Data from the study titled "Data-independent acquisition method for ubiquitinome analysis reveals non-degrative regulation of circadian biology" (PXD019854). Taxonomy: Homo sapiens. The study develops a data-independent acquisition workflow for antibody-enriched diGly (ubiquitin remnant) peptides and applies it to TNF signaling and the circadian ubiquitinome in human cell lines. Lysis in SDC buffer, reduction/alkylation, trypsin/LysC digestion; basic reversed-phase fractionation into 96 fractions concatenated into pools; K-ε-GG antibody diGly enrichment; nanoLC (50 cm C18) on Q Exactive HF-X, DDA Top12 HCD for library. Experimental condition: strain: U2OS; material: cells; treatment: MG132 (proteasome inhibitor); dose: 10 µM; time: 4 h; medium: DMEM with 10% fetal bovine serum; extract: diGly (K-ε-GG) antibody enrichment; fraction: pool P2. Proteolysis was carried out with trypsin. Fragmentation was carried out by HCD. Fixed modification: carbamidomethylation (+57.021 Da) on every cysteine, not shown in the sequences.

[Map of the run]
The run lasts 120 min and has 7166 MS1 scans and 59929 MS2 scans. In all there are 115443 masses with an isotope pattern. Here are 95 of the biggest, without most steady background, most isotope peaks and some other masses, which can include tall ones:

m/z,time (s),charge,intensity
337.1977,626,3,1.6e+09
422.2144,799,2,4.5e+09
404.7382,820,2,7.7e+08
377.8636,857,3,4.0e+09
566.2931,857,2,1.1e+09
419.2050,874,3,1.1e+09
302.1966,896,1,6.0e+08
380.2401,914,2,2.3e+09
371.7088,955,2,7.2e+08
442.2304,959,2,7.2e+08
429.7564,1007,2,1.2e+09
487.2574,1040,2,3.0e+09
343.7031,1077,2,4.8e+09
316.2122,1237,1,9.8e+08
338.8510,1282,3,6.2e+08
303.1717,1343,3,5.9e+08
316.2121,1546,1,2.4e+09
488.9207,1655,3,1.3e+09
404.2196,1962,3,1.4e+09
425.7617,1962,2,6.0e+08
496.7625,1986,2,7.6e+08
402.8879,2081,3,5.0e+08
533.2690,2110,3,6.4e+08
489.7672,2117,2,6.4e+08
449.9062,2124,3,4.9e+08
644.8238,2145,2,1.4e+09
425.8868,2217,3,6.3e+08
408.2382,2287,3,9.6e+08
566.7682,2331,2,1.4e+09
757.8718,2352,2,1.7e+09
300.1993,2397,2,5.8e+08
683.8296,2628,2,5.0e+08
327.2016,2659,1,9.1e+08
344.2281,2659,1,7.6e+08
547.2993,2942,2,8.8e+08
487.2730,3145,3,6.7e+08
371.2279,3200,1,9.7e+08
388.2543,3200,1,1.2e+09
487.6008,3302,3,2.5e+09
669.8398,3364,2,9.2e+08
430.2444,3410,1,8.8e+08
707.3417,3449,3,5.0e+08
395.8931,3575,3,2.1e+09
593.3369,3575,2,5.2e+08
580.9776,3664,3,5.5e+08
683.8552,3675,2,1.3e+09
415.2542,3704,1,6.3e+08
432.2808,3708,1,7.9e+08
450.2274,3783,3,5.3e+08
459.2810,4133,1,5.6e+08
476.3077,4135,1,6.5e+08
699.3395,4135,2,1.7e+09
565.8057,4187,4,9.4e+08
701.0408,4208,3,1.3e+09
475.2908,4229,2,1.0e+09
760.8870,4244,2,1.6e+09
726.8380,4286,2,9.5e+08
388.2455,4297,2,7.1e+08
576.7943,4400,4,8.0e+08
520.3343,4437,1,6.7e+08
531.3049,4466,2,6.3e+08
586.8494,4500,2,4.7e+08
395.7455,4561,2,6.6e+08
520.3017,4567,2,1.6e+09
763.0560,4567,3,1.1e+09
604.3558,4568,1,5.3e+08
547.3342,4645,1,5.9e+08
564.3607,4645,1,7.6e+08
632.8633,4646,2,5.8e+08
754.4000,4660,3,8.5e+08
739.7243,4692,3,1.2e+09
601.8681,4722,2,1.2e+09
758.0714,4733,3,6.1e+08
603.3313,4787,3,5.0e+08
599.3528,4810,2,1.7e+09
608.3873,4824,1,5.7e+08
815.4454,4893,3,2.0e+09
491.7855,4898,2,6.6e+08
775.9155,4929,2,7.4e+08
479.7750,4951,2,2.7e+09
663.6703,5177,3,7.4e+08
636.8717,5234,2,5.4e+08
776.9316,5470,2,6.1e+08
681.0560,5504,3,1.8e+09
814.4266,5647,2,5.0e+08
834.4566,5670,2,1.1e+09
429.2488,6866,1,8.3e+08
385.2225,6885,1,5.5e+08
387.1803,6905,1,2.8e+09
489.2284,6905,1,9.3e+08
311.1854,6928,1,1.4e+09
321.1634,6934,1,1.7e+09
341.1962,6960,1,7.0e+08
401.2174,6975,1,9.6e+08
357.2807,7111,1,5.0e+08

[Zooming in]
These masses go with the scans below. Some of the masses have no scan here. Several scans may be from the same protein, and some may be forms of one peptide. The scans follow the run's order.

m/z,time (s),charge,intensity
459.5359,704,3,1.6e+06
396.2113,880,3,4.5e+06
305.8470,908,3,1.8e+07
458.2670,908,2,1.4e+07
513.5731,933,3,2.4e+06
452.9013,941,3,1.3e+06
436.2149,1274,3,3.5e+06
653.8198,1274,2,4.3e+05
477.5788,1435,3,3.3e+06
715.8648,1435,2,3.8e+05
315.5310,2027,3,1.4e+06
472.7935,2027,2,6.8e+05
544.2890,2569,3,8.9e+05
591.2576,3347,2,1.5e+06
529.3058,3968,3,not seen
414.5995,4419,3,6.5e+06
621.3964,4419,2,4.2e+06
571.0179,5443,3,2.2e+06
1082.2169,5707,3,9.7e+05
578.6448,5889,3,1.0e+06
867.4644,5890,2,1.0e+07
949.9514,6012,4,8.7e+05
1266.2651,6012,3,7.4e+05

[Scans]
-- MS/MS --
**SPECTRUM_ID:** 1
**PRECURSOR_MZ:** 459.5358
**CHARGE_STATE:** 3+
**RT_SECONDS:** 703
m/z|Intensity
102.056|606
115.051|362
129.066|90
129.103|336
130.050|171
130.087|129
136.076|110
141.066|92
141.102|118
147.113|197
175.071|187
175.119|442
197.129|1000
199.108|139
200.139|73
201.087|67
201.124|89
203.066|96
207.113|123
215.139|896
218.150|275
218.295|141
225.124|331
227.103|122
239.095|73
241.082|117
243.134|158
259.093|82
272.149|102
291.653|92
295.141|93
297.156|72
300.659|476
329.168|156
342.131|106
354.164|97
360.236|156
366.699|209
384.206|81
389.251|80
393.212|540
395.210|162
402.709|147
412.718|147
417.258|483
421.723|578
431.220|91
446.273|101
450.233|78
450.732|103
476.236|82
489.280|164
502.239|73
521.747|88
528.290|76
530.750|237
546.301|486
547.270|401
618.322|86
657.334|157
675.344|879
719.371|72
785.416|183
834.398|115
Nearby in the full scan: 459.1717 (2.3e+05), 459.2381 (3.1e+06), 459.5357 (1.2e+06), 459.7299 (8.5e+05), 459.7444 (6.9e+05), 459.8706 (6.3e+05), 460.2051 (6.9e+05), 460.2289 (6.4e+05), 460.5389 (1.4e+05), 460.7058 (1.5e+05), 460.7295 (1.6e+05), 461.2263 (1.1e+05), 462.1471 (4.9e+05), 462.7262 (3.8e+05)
Leading candidate: DSNPEDSGEGK(gg)K (90%)
Marked peaks: {"147.113": "y1", "389.251": "y2", "446.273": "y3", "719.371": "y6", "834.398": "y7", "530.750": "y9^2+", "203.066": "b2", "129.103": "y1-H2O", "130.087": "y1-NH3", "521.747": "y9-H2O^2+", "175.071": "a2", "102.056": "imm E"}

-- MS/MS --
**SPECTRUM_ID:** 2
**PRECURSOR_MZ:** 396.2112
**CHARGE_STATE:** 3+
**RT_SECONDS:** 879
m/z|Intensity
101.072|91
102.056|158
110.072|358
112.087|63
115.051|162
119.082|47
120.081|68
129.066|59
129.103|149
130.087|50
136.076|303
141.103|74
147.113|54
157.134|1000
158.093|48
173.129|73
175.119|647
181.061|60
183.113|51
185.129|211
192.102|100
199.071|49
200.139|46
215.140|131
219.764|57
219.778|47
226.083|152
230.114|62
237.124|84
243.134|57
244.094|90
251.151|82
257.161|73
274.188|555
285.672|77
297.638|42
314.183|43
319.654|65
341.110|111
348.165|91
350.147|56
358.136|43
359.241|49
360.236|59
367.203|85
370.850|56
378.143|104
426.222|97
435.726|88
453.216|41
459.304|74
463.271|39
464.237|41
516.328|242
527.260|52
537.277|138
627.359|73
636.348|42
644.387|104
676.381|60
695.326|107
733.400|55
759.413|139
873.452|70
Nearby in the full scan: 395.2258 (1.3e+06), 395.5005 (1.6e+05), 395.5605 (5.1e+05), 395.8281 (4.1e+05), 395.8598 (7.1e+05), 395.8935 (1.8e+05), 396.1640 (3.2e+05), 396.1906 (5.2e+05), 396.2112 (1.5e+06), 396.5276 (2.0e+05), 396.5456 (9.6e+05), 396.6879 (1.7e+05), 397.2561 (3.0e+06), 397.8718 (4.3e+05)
Leading candidate: ALENDQK(gg)VR (99%)
Marked peaks: {"175.119": "y1", "274.188": "y2", "516.328": "y3", "644.387": "y4", "759.413": "y5", "873.452": "y6", "185.129": "b2", "158.093": "y1-NH3", "257.161": "y2-NH3", "627.359": "y4-NH3", "314.183": "y4-NH3^2+", "157.134": "a2", "215.140": "int(LE-CO)", "226.083": "int(EN-H2O)", "243.134": "int(LE)", "244.094": "int(EN)", "358.136": "int(NDQ)", "101.072": "imm Q", "102.056": "imm E", "112.087": "imm R-NH3"}

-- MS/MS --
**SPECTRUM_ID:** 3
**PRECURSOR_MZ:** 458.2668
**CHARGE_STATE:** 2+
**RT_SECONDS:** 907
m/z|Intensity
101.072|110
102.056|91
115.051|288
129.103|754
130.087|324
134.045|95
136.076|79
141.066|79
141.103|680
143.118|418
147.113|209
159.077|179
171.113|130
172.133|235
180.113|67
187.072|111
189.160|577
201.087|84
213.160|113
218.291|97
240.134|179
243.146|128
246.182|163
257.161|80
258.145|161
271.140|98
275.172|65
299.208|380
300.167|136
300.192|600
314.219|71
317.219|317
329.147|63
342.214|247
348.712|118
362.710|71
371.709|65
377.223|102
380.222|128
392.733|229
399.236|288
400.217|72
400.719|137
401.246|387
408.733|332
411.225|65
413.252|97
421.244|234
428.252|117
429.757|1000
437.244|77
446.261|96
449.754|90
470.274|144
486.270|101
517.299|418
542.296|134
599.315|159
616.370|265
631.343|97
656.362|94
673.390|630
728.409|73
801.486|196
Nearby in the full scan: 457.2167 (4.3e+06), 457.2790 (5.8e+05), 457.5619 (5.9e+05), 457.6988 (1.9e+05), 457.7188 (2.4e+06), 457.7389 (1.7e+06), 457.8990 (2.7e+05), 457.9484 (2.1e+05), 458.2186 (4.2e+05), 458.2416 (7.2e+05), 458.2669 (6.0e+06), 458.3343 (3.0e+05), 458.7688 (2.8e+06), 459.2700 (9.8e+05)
Leading candidate: NLK(gg)EAVK (99%)
Marked peaks: {"147.113": "y1", "246.182": "y2", "317.219": "y3", "446.261": "y4", "801.486": "y6", "401.246": "y6^2+", "470.274": "b3", "599.315": "b4", "129.103": "y1-H2O", "130.087": "y1-NH3", "299.208": "y3-H2O", "300.192": "y3-NH3", "428.252": "y4-H2O", "392.733": "y6-NH3^2+", "449.754": "prec-NH3^2+", "542.296": "int(K(gg)EAV)", "102.056": "imm E"}

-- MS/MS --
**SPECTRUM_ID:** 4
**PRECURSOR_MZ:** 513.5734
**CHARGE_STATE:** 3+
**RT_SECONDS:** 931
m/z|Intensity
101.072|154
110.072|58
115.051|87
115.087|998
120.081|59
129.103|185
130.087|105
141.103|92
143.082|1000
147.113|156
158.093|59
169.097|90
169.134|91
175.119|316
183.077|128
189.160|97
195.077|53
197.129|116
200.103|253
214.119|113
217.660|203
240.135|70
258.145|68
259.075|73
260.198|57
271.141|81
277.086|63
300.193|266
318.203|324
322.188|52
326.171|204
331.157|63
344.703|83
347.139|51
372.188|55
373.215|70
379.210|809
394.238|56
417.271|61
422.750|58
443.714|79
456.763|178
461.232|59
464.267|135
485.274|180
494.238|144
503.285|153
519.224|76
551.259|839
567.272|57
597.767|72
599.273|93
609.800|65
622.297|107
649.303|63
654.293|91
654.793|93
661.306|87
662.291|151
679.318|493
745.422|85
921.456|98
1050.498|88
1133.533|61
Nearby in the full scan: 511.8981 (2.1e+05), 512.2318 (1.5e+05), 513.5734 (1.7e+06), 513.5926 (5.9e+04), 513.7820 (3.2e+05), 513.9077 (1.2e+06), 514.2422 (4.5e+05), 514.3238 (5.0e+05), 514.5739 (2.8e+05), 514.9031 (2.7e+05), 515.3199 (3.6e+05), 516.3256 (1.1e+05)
Leading candidate: AAAQM(ox)EK(gg)QGDGFR (99%)
Marked peaks: {"175.119": "y1", "322.188": "y2", "379.210": "y3", "494.238": "y4", "551.259": "y5", "679.318": "y6", "921.456": "y7", "461.232": "y7^2+", "1050.498": "y8", "599.273": "y9^2+", "143.082": "b2", "214.119": "b3", "158.093": "y1-NH3", "661.306": "y6-H2O", "662.291": "y6-NH3", "331.157": "y6-H2O^2+", "1133.533": "y9-CH4SO", "567.272": "y9-CH4SO^2+", "654.293": "y10-H2O^2+", "654.793": "y10-NH3^2+", "115.087": "a2", "200.103": "int(AQ)", "259.075": "int(M(ox)E-H2O)", "271.141": "int(AAQ)", "277.086": "int(M(ox)E)", "347.139": "int(AQM(ox))", "372.188": "int(EK(gg))", "519.224": "int(M(ox)EK(gg))", "101.072": "imm Q", "120.081": "imm F"}

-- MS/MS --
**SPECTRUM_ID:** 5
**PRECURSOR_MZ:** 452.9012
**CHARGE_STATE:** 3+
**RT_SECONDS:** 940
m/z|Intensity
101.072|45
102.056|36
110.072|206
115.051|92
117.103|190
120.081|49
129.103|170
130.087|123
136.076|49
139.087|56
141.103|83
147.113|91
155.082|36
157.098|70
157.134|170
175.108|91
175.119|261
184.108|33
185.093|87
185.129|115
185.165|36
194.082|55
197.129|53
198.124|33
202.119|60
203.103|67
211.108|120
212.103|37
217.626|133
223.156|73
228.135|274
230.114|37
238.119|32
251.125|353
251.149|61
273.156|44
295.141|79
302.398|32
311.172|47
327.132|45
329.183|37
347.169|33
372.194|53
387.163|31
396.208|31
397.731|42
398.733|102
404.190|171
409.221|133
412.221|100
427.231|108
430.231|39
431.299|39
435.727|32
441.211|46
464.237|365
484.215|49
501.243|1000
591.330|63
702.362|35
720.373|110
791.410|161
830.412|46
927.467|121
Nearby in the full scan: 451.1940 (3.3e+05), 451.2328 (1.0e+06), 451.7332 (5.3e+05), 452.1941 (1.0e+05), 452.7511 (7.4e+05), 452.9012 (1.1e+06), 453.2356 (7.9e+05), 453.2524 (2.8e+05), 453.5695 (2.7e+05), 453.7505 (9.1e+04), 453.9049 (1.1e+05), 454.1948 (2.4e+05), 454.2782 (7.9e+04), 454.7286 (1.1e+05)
Leading candidate: VQTTPSK(gg)PGGDR (99%)
Marked peaks: {"175.119": "y1", "347.169": "y3", "404.190": "y4", "501.243": "y5", "251.125": "y5^2+", "372.194": "y6^2+", "830.412": "y7", "927.467": "y8", "464.237": "y8^2+", "228.135": "b2", "329.183": "b3", "430.231": "b4", "387.163": "y4-NH3", "484.215": "y5-NH3", "211.108": "b2-NH3", "311.172": "b3-H2O", "412.221": "b4-H2O", "115.051": "int(GG)", "155.082": "int(PG)", "157.098": "int(PS-CO)", "175.108": "int(TT-CO)", "185.093": "int(PS)", "202.119": "int(QT-CO)", "203.103": "int(TT)", "212.103": "int(PGG)", "230.114": "int(QT)", "327.132": "int(PGGD)", "409.221": "int(PSK(gg)-H2O)", "427.231": "int(PSK(gg))", "101.072": "imm Q"}

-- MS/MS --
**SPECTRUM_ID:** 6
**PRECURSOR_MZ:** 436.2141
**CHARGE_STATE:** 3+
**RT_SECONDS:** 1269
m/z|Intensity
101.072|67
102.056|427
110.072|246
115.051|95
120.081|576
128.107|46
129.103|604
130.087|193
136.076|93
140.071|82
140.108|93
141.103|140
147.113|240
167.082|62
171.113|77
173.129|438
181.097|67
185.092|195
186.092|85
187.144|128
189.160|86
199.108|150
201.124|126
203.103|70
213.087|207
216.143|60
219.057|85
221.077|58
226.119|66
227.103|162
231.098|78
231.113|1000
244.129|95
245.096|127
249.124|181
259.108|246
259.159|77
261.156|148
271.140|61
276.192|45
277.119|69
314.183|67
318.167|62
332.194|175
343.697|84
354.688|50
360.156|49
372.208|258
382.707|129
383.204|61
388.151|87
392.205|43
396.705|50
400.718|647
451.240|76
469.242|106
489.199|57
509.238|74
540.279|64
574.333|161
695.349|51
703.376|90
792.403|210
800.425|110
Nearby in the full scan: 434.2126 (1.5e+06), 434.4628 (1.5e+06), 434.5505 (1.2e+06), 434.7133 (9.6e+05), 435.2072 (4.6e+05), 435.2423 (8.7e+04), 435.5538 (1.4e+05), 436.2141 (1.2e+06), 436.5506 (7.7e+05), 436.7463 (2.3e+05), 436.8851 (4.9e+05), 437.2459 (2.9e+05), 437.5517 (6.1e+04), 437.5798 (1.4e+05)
Leading candidate: EFETPEK(gg)ANK (99%)
Marked peaks: {"147.113": "y1", "261.156": "y2", "332.194": "y3", "574.333": "y4", "703.376": "y5", "800.425": "y6", "400.718": "y6^2+", "451.240": "y7^2+", "277.119": "b2", "129.103": "y1-H2O", "130.087": "y1-NH3", "244.129": "y2-NH3", "314.183": "y3-H2O", "392.205": "y6-NH3^2+", "259.108": "b2-H2O", "388.151": "b3-H2O", "489.199": "b4-H2O", "102.056": "a1", "249.124": "a2", "469.242": "int(PEK(gg))", "540.279": "int(PEK(gg)A)", "120.081": "imm F"}

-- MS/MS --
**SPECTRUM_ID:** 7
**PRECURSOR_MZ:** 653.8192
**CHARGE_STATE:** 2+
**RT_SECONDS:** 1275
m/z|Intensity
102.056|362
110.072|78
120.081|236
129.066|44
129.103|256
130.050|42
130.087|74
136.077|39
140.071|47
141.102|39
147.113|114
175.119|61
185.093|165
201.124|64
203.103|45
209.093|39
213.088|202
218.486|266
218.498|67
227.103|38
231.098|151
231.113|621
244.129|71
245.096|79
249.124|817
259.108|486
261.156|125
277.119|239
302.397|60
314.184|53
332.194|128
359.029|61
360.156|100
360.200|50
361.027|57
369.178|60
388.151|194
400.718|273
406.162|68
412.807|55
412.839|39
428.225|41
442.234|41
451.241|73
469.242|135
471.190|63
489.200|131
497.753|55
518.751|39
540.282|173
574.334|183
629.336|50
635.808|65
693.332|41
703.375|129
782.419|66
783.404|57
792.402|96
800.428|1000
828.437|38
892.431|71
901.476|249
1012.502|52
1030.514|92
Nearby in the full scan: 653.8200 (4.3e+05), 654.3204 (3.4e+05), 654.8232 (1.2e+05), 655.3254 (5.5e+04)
The same neutral mass as scan 6, in a different charge state and at about the same time. The peaks in common include that scan's y1, y2, y3, y4, y5, y6, y6^2+ and y7^2+.
Leading candidate: EFETPEK(gg)ANK (99%)
Marked peaks: {"147.113": "y1", "261.156": "y2", "332.194": "y3", "574.334": "y4", "703.375": "y5", "800.428": "y6", "400.718": "y6^2+", "901.476": "y7", "451.241": "y7^2+", "1030.514": "y8", "277.119": "b2", "406.162": "b3", "129.103": "y1-H2O", "130.087": "y1-NH3", "244.129": "y2-NH3", "314.184": "y3-H2O", "782.419": "y6-H2O", "783.404": "y6-NH3", "442.234": "y7-H2O^2+", "1012.502": "y8-H2O", "259.108": "b2-H2O", "388.151": "b3-H2O", "489.200": "b4-H2O", "102.056": "a1", "249.124": "a2", "203.103": "int(ET-CO)", "209.093": "int(PE-H2O)", "213.088": "int(ET-H2O)", "227.103": "int(PE)", "231.098": "int(ET)", "428.225": "int(K(gg)AN)", "469.242": "int(PEK(gg))", "540.282": "int(PEK(gg)A)", "120.081": "imm F"}

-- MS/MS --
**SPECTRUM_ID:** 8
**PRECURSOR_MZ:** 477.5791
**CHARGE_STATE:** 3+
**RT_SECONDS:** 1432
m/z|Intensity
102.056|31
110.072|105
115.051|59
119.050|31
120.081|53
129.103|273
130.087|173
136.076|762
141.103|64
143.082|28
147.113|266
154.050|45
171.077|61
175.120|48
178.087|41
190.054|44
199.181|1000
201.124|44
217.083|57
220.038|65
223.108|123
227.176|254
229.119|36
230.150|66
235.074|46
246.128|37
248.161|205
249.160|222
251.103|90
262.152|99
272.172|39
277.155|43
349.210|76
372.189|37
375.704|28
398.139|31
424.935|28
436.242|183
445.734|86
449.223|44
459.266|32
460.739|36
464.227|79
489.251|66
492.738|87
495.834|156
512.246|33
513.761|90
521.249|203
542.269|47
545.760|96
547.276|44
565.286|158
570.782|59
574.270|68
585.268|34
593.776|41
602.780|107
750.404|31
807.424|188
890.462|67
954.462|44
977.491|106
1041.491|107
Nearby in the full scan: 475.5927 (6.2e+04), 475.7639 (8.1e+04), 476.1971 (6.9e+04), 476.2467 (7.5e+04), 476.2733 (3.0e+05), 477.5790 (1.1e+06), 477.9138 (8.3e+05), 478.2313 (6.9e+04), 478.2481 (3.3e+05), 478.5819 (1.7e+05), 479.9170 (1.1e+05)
Leading candidate: LLYSM(ox)K(gg)ESTTK (99%)
Marked peaks: {"147.113": "y1", "248.161": "y2", "349.210": "y3", "436.242": "y4", "565.286": "y5", "807.424": "y6", "954.462": "y7", "1041.491": "y8", "521.249": "y8^2+", "602.780": "y9^2+", "227.176": "b2", "129.103": "y1-H2O", "130.087": "y1-NH3", "230.150": "y2-H2O", "547.276": "y5-H2O", "890.462": "y7-CH4SO", "977.491": "y8-CH4SO", "489.251": "y8-CH4SO^2+", "512.246": "y8-H2O^2+", "570.782": "y9-CH4SO^2+", "593.776": "y9-H2O^2+", "459.266": "b4-H2O", "199.181": "a2", "217.083": "int(ES)", "223.108": "int(YS-CO)", "235.074": "int(SM(ox))", "249.160": "int(LY-CO)", "251.103": "int(YS)", "277.155": "int(LY)", "372.189": "int(K(gg)E)", "398.139": "int(YSM(ox))", "102.056": "imm E", "136.076": "imm Y"}

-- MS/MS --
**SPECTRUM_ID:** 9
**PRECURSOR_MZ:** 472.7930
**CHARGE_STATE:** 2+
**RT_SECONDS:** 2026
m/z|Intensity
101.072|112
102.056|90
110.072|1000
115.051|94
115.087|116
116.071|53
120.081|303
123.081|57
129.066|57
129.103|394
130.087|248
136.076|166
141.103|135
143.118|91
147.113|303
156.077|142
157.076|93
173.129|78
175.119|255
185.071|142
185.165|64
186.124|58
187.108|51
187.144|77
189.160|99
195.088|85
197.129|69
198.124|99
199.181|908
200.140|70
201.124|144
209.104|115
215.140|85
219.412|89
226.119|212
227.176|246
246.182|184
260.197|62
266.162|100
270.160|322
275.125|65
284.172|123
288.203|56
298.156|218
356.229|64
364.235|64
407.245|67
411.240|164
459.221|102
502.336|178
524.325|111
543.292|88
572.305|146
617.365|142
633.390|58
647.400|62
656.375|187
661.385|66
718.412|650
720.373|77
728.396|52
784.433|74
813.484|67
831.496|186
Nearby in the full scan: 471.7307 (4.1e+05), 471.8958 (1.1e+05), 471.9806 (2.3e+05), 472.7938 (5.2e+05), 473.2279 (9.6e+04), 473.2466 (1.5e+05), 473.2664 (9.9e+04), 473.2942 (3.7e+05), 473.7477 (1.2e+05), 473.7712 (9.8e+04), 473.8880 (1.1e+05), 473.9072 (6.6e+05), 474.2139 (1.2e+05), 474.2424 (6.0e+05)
Leading candidate: ILTDK(gg)LK (98%)
Marked peaks: {"147.113": "y1", "260.197": "y2", "502.336": "y3", "617.365": "y4", "718.412": "y5", "831.496": "y6", "227.176": "b2", "129.103": "y1-H2O", "130.087": "y1-NH3", "813.484": "y6-H2O", "407.245": "y6-H2O^2+", "199.181": "a2", "459.221": "int(TDK(gg))", "572.305": "int(LTDK(gg))"}

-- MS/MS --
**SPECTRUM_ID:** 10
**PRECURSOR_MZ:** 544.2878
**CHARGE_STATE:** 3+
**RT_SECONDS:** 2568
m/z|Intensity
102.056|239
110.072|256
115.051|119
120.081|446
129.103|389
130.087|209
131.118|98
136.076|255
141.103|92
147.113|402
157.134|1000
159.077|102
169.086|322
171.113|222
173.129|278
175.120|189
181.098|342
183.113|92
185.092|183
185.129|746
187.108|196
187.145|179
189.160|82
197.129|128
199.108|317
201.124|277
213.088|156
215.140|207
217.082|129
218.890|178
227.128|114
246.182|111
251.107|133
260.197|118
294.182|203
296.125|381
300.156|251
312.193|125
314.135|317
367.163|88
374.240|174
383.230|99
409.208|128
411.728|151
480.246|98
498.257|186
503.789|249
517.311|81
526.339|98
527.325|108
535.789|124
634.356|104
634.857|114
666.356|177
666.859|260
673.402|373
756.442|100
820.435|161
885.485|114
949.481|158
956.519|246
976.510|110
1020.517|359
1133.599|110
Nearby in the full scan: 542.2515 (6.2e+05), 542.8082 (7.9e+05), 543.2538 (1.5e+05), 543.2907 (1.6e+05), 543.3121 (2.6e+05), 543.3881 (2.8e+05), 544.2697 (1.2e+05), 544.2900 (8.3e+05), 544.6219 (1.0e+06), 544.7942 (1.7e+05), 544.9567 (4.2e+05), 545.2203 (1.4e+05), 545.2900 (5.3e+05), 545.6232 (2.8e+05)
Leading candidate: IADPTLAEM(ox)GK(gg)NLK (99%)
Marked peaks: {"147.113": "y1", "260.197": "y2", "374.240": "y3", "673.402": "y5", "820.435": "y6", "949.481": "y7", "1020.517": "y8", "1133.599": "y9", "666.356": "y11^2+", "185.129": "b2", "300.156": "b3", "498.257": "b5", "129.103": "y1-H2O", "130.087": "y1-NH3", "756.442": "y6-CH4SO", "885.485": "y7-CH4SO", "956.519": "y8-CH4SO", "634.356": "y11-CH4SO^2+", "480.246": "b5-H2O", "157.134": "a2", "294.182": "int(PTL-H2O)", "296.125": "int(DPT-H2O)", "312.193": "int(PTL)", "314.135": "int(DPT)", "383.230": "int(PTLA)", "102.056": "imm E", "634.857": "y11-CH4SO^2+ isotope", "666.859": "y11^2+ isotope"}

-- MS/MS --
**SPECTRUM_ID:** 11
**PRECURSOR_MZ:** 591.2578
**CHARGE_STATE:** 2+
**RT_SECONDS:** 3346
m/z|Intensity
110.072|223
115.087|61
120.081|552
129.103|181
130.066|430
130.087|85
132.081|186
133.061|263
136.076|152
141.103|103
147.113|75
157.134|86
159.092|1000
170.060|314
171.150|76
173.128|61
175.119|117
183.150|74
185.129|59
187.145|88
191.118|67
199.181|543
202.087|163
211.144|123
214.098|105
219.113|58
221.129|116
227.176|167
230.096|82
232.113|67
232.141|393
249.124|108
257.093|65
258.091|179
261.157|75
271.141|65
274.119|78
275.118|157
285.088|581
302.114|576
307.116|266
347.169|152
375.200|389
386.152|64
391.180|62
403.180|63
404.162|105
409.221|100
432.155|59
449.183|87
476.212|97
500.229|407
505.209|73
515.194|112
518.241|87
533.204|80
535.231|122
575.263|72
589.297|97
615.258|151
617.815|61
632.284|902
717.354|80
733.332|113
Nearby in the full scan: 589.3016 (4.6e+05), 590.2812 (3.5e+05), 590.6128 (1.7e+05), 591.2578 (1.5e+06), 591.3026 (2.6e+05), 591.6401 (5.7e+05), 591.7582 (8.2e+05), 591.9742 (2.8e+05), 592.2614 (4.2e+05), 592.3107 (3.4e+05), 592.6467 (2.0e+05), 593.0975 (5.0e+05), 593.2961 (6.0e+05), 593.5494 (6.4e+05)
Leading candidate: WDFTPCK(gg)N (99%)
Marked peaks: {"133.061": "y1", "375.200": "y2", "535.231": "y3", "632.284": "y4", "733.332": "y5", "302.114": "b2", "449.183": "b3", "615.258": "y4-NH3", "274.119": "a2", "500.229": "int(PCK(gg))", "120.081": "imm F", "159.092": "imm W"}

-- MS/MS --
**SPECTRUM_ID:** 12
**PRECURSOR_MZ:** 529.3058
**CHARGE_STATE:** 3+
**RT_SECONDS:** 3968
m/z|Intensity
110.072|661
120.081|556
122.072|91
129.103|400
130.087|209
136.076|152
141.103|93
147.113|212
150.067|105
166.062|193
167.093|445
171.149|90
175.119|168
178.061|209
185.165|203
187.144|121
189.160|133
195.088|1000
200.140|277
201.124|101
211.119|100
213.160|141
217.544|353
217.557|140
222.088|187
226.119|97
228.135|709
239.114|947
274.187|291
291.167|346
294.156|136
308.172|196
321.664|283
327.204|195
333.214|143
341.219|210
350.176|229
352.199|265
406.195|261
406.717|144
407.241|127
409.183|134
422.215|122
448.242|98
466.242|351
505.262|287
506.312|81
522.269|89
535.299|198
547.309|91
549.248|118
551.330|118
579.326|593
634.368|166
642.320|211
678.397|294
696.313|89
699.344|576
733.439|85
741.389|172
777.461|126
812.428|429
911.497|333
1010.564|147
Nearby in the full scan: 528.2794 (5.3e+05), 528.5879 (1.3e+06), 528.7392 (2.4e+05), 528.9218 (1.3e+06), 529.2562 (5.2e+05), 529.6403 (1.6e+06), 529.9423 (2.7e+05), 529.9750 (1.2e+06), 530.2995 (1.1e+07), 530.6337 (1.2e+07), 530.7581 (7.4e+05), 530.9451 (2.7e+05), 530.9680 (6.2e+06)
Leading candidate: unidentified

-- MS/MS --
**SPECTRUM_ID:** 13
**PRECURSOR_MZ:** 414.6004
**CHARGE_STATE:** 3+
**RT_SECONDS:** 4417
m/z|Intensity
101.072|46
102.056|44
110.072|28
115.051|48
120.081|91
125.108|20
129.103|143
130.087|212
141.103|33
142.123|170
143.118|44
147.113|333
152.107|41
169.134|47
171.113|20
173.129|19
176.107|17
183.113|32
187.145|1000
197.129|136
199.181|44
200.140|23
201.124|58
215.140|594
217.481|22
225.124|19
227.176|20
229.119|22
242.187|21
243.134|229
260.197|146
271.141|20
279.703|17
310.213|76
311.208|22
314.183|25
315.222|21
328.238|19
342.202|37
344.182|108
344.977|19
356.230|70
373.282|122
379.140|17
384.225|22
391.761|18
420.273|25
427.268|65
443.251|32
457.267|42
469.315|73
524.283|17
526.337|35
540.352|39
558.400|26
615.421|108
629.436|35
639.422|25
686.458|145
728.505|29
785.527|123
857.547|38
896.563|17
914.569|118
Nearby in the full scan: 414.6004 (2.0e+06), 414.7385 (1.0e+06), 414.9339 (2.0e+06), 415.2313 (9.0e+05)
Leading candidate: ITLEVAK(gg)LIK (99%)
Marked peaks: {"147.113": "y1", "260.197": "y2", "373.282": "y3", "187.145": "y3^2+", "615.421": "y4", "686.458": "y5", "785.527": "y6", "914.569": "y7", "215.140": "b2", "457.267": "b4", "129.103": "y1-H2O", "130.087": "y1-NH3", "242.187": "y2-H2O", "896.563": "y7-H2O", "197.129": "b2-H2O", "310.213": "b3-H2O", "143.118": "int(VA-CO)", "171.113": "int(VA)", "199.181": "int(LI-CO)", "201.124": "int(EV-CO)", "225.124": "int(LE-H2O)", "227.176": "int(LI)", "229.119": "int(EV)", "243.134": "int(LE)", "314.183": "int(AK(gg))", "328.238": "int(K(gg)L-CO)", "342.202": "int(LEV)", "344.182": "int(TLE)", "356.230": "int(K(gg)L)", "427.268": "int(AK(gg)L)", "443.251": "int(TLEV)", "469.315": "int(K(gg)LI)", "526.337": "int(VAK(gg)L)", "540.352": "int(AK(gg)LI)", "102.056": "imm E"}

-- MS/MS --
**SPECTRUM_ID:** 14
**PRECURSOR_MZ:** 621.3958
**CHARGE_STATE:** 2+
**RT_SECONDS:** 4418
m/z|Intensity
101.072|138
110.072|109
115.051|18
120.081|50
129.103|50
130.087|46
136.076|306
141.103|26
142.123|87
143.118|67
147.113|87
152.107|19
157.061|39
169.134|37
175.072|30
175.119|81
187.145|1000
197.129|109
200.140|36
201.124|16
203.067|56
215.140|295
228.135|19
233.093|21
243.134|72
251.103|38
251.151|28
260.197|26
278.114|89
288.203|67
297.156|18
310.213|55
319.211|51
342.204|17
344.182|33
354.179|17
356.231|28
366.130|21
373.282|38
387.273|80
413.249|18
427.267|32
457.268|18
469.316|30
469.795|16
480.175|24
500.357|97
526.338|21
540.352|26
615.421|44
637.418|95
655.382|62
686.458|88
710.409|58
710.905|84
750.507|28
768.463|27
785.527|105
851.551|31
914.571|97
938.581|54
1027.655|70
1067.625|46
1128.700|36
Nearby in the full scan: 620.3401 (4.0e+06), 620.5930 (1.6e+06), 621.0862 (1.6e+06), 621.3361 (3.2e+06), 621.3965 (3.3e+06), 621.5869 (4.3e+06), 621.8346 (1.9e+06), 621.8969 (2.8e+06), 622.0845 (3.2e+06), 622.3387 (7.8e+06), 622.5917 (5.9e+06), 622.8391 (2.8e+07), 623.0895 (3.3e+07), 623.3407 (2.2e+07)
Same neutral mass as scan 13, at another charge and at about the same time. Recurring here: scan 13's b4, y1, y2, y3, y4, y5, y6 and y7.
Leading candidate: ITLEVAK(gg)LIK (99%)
Marked peaks: {"147.113": "y1", "260.197": "y2", "373.282": "y3", "615.421": "y4", "686.458": "y5", "785.527": "y6", "914.571": "y7", "1027.655": "y8", "1128.700": "y9", "215.140": "b2", "457.268": "b4", "129.103": "y1-H2O", "130.087": "y1-NH3", "197.129": "b2-H2O", "310.213": "b3-H2O", "187.145": "a2", "243.134": "int(LE)", "342.204": "int(LEV)", "344.182": "int(TLE)", "356.231": "int(K(gg)L)", "413.249": "int(VAK(gg))", "427.267": "int(AK(gg)L)", "469.316": "int(K(gg)LI)", "526.338": "int(VAK(gg)L)", "540.352": "int(AK(gg)LI)"}

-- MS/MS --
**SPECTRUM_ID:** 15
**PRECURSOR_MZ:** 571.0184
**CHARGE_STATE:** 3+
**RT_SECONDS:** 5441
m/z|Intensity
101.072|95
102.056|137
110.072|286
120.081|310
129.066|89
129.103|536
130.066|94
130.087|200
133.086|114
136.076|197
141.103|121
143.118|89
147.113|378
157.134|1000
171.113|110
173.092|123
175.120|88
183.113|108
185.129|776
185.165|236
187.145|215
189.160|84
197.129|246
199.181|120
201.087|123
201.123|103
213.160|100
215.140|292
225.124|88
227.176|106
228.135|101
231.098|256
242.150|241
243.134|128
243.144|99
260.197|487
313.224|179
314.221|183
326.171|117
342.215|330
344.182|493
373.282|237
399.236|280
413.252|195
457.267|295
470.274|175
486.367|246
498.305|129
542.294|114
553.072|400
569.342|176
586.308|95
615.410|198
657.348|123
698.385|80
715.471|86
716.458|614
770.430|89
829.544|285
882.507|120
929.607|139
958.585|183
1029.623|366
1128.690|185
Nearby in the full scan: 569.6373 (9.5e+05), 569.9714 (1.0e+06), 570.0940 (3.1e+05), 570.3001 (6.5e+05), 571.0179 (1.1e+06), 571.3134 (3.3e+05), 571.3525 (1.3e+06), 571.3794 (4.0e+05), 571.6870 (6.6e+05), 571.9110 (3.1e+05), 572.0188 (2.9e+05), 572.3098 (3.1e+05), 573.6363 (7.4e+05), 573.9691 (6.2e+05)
Leading candidate: IAGVK(gg)VAEITELILK (99%)
Marked peaks: {"147.113": "y1", "260.197": "y2", "373.282": "y3", "187.145": "y3^2+", "486.367": "y4", "615.410": "y5", "716.458": "y6", "829.544": "y7", "958.585": "y8", "1029.623": "y9", "1128.690": "y10", "185.129": "b2", "242.150": "b3", "882.507": "b8", "498.305": "b9^2+", "129.103": "y1-H2O", "130.087": "y1-NH3", "157.134": "a2", "101.072": "int(AG-CO)", "129.066": "int(AG)", "143.118": "int(VA-CO)", "171.113": "int(VA)", "173.092": "int(AE-CO)", "197.129": "int(IT-H2O)", "199.181": "int(LI-CO)", "201.087": "int(AE)", "215.140": "int(IT)", "225.124": "int(EI-H2O)", "227.176": "int(LI)", "228.135": "int(AGV)", "231.098": "int(TE)", "243.134": "int(EI)", "314.221": "int(VK(gg)-CO)", "326.171": "int(EIT-H2O)", "342.215": "int(VK(gg))", "344.182": "int(EIT)", "399.236": "int(GVK(gg))", "413.252": "int(K(gg)VA)", "457.267": "int(ITEL)", "470.274": "int(AGVK(gg))", "542.294": "int(K(gg)VAE)", "102.056": "imm E"}

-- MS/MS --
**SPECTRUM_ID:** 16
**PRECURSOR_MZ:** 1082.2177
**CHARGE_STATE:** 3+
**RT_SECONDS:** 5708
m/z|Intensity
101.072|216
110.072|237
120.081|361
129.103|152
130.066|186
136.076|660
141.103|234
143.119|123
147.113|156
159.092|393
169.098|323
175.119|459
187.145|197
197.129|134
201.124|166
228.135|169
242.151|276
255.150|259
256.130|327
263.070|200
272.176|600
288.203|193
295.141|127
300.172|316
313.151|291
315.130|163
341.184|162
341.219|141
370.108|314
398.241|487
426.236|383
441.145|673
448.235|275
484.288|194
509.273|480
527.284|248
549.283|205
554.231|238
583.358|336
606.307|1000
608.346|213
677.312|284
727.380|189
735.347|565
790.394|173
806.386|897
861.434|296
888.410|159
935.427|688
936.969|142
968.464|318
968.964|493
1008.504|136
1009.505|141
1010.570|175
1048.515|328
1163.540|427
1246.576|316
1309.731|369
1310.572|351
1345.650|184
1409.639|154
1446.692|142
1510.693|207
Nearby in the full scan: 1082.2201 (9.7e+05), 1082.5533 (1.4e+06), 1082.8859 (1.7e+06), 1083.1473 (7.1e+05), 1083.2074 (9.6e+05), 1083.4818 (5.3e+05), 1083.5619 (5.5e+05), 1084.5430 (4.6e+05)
Leading candidate: WLGEQLK(gg)QLVPASGLTVM(ox)DLEAEGTCLR (99%)
Marked peaks: {"175.119": "y1", "288.203": "y2", "448.235": "y3", "549.283": "y4", "606.307": "y5", "735.347": "y6", "806.386": "y7", "935.427": "y8", "1048.515": "y9", "1163.540": "y10", "1310.572": "y11", "1409.639": "y12", "1510.693": "y13", "968.464": "y18^2+", "300.172": "b2", "727.380": "b6", "1309.731": "b10", "295.141": "y5-NH3^2+", "1246.576": "y11-CH4SO", "1345.650": "y12-CH4SO", "1446.692": "y13-CH4SO", "272.176": "a2", "141.103": "int(PA-CO)", "169.098": "int(PA)", "197.129": "int(VP)", "201.124": "int(TV)", "242.151": "int(QL)", "256.130": "int(PAS)", "263.070": "int(M(ox)D)", "313.151": "int(PASG)", "315.130": "int(GEQ)", "341.219": "int(QLV)", "426.236": "int(PASGL)", "484.288": "int(QLK(gg))", "527.284": "int(PASGLT)", "583.358": "int(K(gg)QLV)", "101.072": "imm Q", "159.092": "imm W", "968.964": "y18^2+ isotope"}

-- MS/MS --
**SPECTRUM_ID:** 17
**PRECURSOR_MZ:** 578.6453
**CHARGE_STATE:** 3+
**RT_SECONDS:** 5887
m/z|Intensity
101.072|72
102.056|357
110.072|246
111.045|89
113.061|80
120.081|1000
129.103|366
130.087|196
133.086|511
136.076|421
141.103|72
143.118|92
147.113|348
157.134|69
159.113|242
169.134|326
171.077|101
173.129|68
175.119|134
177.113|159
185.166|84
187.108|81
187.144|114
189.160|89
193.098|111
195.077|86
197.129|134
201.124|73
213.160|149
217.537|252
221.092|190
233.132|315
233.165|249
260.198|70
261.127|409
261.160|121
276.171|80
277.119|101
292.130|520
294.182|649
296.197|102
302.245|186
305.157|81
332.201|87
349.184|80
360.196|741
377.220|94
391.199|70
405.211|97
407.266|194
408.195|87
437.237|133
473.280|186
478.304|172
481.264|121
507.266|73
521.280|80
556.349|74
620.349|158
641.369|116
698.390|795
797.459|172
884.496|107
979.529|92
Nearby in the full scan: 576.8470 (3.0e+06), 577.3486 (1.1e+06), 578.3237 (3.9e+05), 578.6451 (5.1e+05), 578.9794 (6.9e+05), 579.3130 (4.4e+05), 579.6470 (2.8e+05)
Leading candidate: M(ox)LVLFETSVGYAIFK (99%)
Marked peaks: {"147.113": "y1", "294.182": "y2", "407.266": "y3", "478.304": "y4", "641.369": "y5", "698.390": "y6", "797.459": "y7", "884.496": "y8", "261.127": "b2", "360.196": "b3", "473.280": "b4", "620.349": "b5", "129.103": "y1-H2O", "130.087": "y1-NH3", "276.171": "y2-H2O", "197.129": "b2-CH4SO", "296.197": "b3-CH4SO", "556.349": "b5-CH4SO", "233.132": "a2", "332.201": "a3", "159.113": "int(SV-CO)", "185.166": "int(LV-CO)", "187.108": "int(SV)", "193.098": "int(GY-CO)", "213.160": "int(LV)", "221.092": "int(GY)", "233.165": "int(LF-CO)", "261.160": "int(LF)", "277.119": "int(FE)", "292.130": "int(GYA)", "391.199": "int(VGYA)", "405.211": "int(GYAI)", "102.056": "imm E", "120.081": "imm F", "136.076": "imm Y"}

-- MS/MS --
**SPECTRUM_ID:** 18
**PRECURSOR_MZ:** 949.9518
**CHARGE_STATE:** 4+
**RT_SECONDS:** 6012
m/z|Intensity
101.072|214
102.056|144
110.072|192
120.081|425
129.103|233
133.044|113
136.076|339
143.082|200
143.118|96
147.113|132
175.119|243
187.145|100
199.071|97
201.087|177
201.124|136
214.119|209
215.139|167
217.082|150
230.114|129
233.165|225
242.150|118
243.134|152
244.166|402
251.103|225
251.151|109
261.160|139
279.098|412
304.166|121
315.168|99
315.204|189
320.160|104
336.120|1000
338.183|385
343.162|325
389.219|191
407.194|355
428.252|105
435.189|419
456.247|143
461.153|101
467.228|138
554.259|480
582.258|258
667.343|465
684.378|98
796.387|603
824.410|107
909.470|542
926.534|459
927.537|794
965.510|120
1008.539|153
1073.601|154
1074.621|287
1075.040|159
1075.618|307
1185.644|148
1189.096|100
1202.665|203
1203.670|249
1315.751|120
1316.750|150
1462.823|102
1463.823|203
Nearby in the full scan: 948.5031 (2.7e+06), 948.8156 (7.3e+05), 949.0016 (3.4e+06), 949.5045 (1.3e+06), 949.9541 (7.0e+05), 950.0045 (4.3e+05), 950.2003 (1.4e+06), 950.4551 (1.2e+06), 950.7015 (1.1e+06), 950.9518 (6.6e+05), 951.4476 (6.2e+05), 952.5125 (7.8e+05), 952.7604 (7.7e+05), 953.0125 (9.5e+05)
Leading candidate: AAAEISM(ox)GTEVSEEDICNILHLCTQVIEISEYR (90%)
Marked peaks: {"175.119": "y1", "338.183": "y2", "467.228": "y3", "554.259": "y4", "667.343": "y5", "796.387": "y6", "909.470": "y7", "1008.539": "y8", "824.410": "y13^2+", "143.082": "b2", "214.119": "b3", "343.162": "b4", "456.247": "b5", "315.168": "a4", "428.252": "a5", "461.153": "int(SEED)", "101.072": "imm Q", "102.056": "imm E", "110.072": "imm H", "133.044": "imm C(cam)", "136.076": "imm Y"}
Looks chimeric with: DYGVFIQFPSGLSGLAPK (2+), giving y1 147.113, y2 244.166, b2 279.098, y3 315.204, b3 336.120, b4 435.189, b5 582.258, y10 926.534, y11 1073.601

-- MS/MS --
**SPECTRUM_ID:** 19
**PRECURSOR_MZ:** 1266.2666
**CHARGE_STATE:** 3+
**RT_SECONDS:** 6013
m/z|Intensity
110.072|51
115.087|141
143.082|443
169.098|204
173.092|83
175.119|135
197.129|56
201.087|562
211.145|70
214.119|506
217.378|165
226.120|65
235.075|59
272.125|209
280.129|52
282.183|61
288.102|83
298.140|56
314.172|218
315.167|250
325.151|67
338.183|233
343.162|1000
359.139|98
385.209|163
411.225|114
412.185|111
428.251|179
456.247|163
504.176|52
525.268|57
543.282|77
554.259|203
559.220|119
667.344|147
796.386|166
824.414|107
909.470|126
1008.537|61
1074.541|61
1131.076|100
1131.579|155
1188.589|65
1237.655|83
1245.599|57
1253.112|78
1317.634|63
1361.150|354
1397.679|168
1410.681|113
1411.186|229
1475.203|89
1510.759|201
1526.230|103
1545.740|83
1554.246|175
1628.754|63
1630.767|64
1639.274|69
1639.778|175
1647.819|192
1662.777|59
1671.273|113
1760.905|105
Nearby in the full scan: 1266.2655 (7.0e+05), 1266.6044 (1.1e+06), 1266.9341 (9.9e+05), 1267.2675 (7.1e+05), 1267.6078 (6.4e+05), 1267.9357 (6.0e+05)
Same neutral mass as scan 18, at another charge and at about the same time. The peaks in common include scan 18's y1, y2, y4, y5, y6, y7, y8 and y13^2+.
Leading candidate: AAAEISM(ox)GTEVSEEDICNILHLCTQVIEISEYR (99%)
Marked peaks: {"175.119": "y1", "338.183": "y2", "554.259": "y4", "667.344": "y5", "796.386": "y6", "909.470": "y7", "1008.537": "y8", "1237.655": "y10", "1397.679": "y11", "1510.759": "y12", "1647.819": "y13", "824.414": "y13^2+", "1760.905": "y14", "1074.541": "y17^2+", "1131.076": "y18^2+", "1188.589": "y19^2+", "1253.112": "y20^2+", "1317.634": "y21^2+", "1361.150": "y22^2+", "1410.681": "y23^2+", "1475.203": "y24^2+", "1554.246": "y26^2+", "1671.273": "y28^2+", "143.082": "b2", "214.119": "b3", "343.162": "b4", "456.247": "b5", "543.282": "b6", "1545.740": "y26-NH3^2+", "1639.274": "y28-CH4SO^2+", "325.151": "b4-H2O", "525.268": "b6-H2O", "115.087": "a2", "315.167": "a4", "428.251": "a5", "173.092": "int(AE-CO)", "201.087": "int(AE)", "235.075": "int(SM(ox))", "272.125": "int(AAE)", "314.172": "int(AEI)", "385.209": "int(AAEI)", "110.072": "imm H", "1131.579": "y18^2+ isotope", "1411.186": "y23^2+ isotope", "1639.778": "y28-CH4SO^2+ isotope"}

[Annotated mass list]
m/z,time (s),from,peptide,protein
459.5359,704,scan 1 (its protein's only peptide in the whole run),DSNPEDSGEGK(gg)K,ANKMY2 (rests on one peptide)
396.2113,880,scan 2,ALENDQK(gg)VR,EXOSC9
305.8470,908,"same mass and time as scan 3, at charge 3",NLK(gg)EAVK,PDXDC1 (or a close relative)
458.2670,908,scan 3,NLK(gg)EAVK,PDXDC1 (or a close relative)
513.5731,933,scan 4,AAAQM(ox)EK(gg)QGDGFR,URGCP
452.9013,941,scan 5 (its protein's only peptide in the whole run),VQTTPSK(gg)PGGDR,CDC20 (rests on one peptide)
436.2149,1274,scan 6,EFETPEK(gg)ANK,NOP58
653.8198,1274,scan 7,EFETPEK(gg)ANK,NOP58
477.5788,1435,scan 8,LLYSM(ox)K(gg)ESTTK,URGCP
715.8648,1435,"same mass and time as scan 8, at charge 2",LLYSM(ox)K(gg)ESTTK,URGCP
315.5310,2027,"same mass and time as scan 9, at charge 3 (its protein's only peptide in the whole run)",ILTDK(gg)LK,TPM3 (rests on one peptide)
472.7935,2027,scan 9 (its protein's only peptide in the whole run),ILTDK(gg)LK,TPM3 (rests on one peptide)
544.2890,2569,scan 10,IADPTLAEM(ox)GK(gg)NLK,PDXDC1 (or a close relative)
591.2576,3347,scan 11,WDFTPCK(gg)N,ATP6V1A
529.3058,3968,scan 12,unknown,-
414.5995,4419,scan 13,ITLEVAK(gg)LIK,ATP6V1A
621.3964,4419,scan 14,ITLEVAK(gg)LIK,ATP6V1A
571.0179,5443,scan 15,IAGVK(gg)VAEITELILK,EXOSC9
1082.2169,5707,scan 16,WLGEQLK(gg)QLVPASGLTVM(ox)DLEAEGTCLR,PDXDC1 (or a close relative)
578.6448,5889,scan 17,M(ox)LVLFETSVGYAIFK,NOP58
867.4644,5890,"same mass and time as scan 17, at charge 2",M(ox)LVLFETSVGYAIFK,NOP58
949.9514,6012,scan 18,AAAEISM(ox)GTEVSEEDICNILHLCTQVIEISEYR,NOP58
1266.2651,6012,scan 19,AAAEISM(ox)GTEVSEEDICNILHLCTQVIEISEYR,NOP58

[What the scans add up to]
- Scans 2 and 15: 2 peptides of Exosome complex component RRP45 (EXOSC9, Q06265). These scans cover residues 253-276 of its 439 residues.
- Scans 3, 10 and 16: 3 peptides of Pyridoxal-dependent decarboxylase domain-containing protein 1 (PDXDC1, Q6P996). These scans cover residues 8-25 and 431-458 of its 788 residues. Each could also come from a close relative.
- Scans 4 and 8: 2 peptides of Up-regulator of cell proliferation (URGCP, Q8TCY9). These scans cover residues 372-382 and 848-860 of its 931 residues.
- Scans 6, 7, 17, 18 and 19: 3 peptides of Nucleolar protein 58 (NOP58, Q9Y2X3). These scans cover residues 1-15, 31-40 and 236-268 of its 529 residues.
- Scans 11, 13 and 14: 2 peptides of V-type proton ATPase catalytic subunit A (ATP6V1A, P38606). These scans cover residues 133-140 and 507-516 of its 617 residues.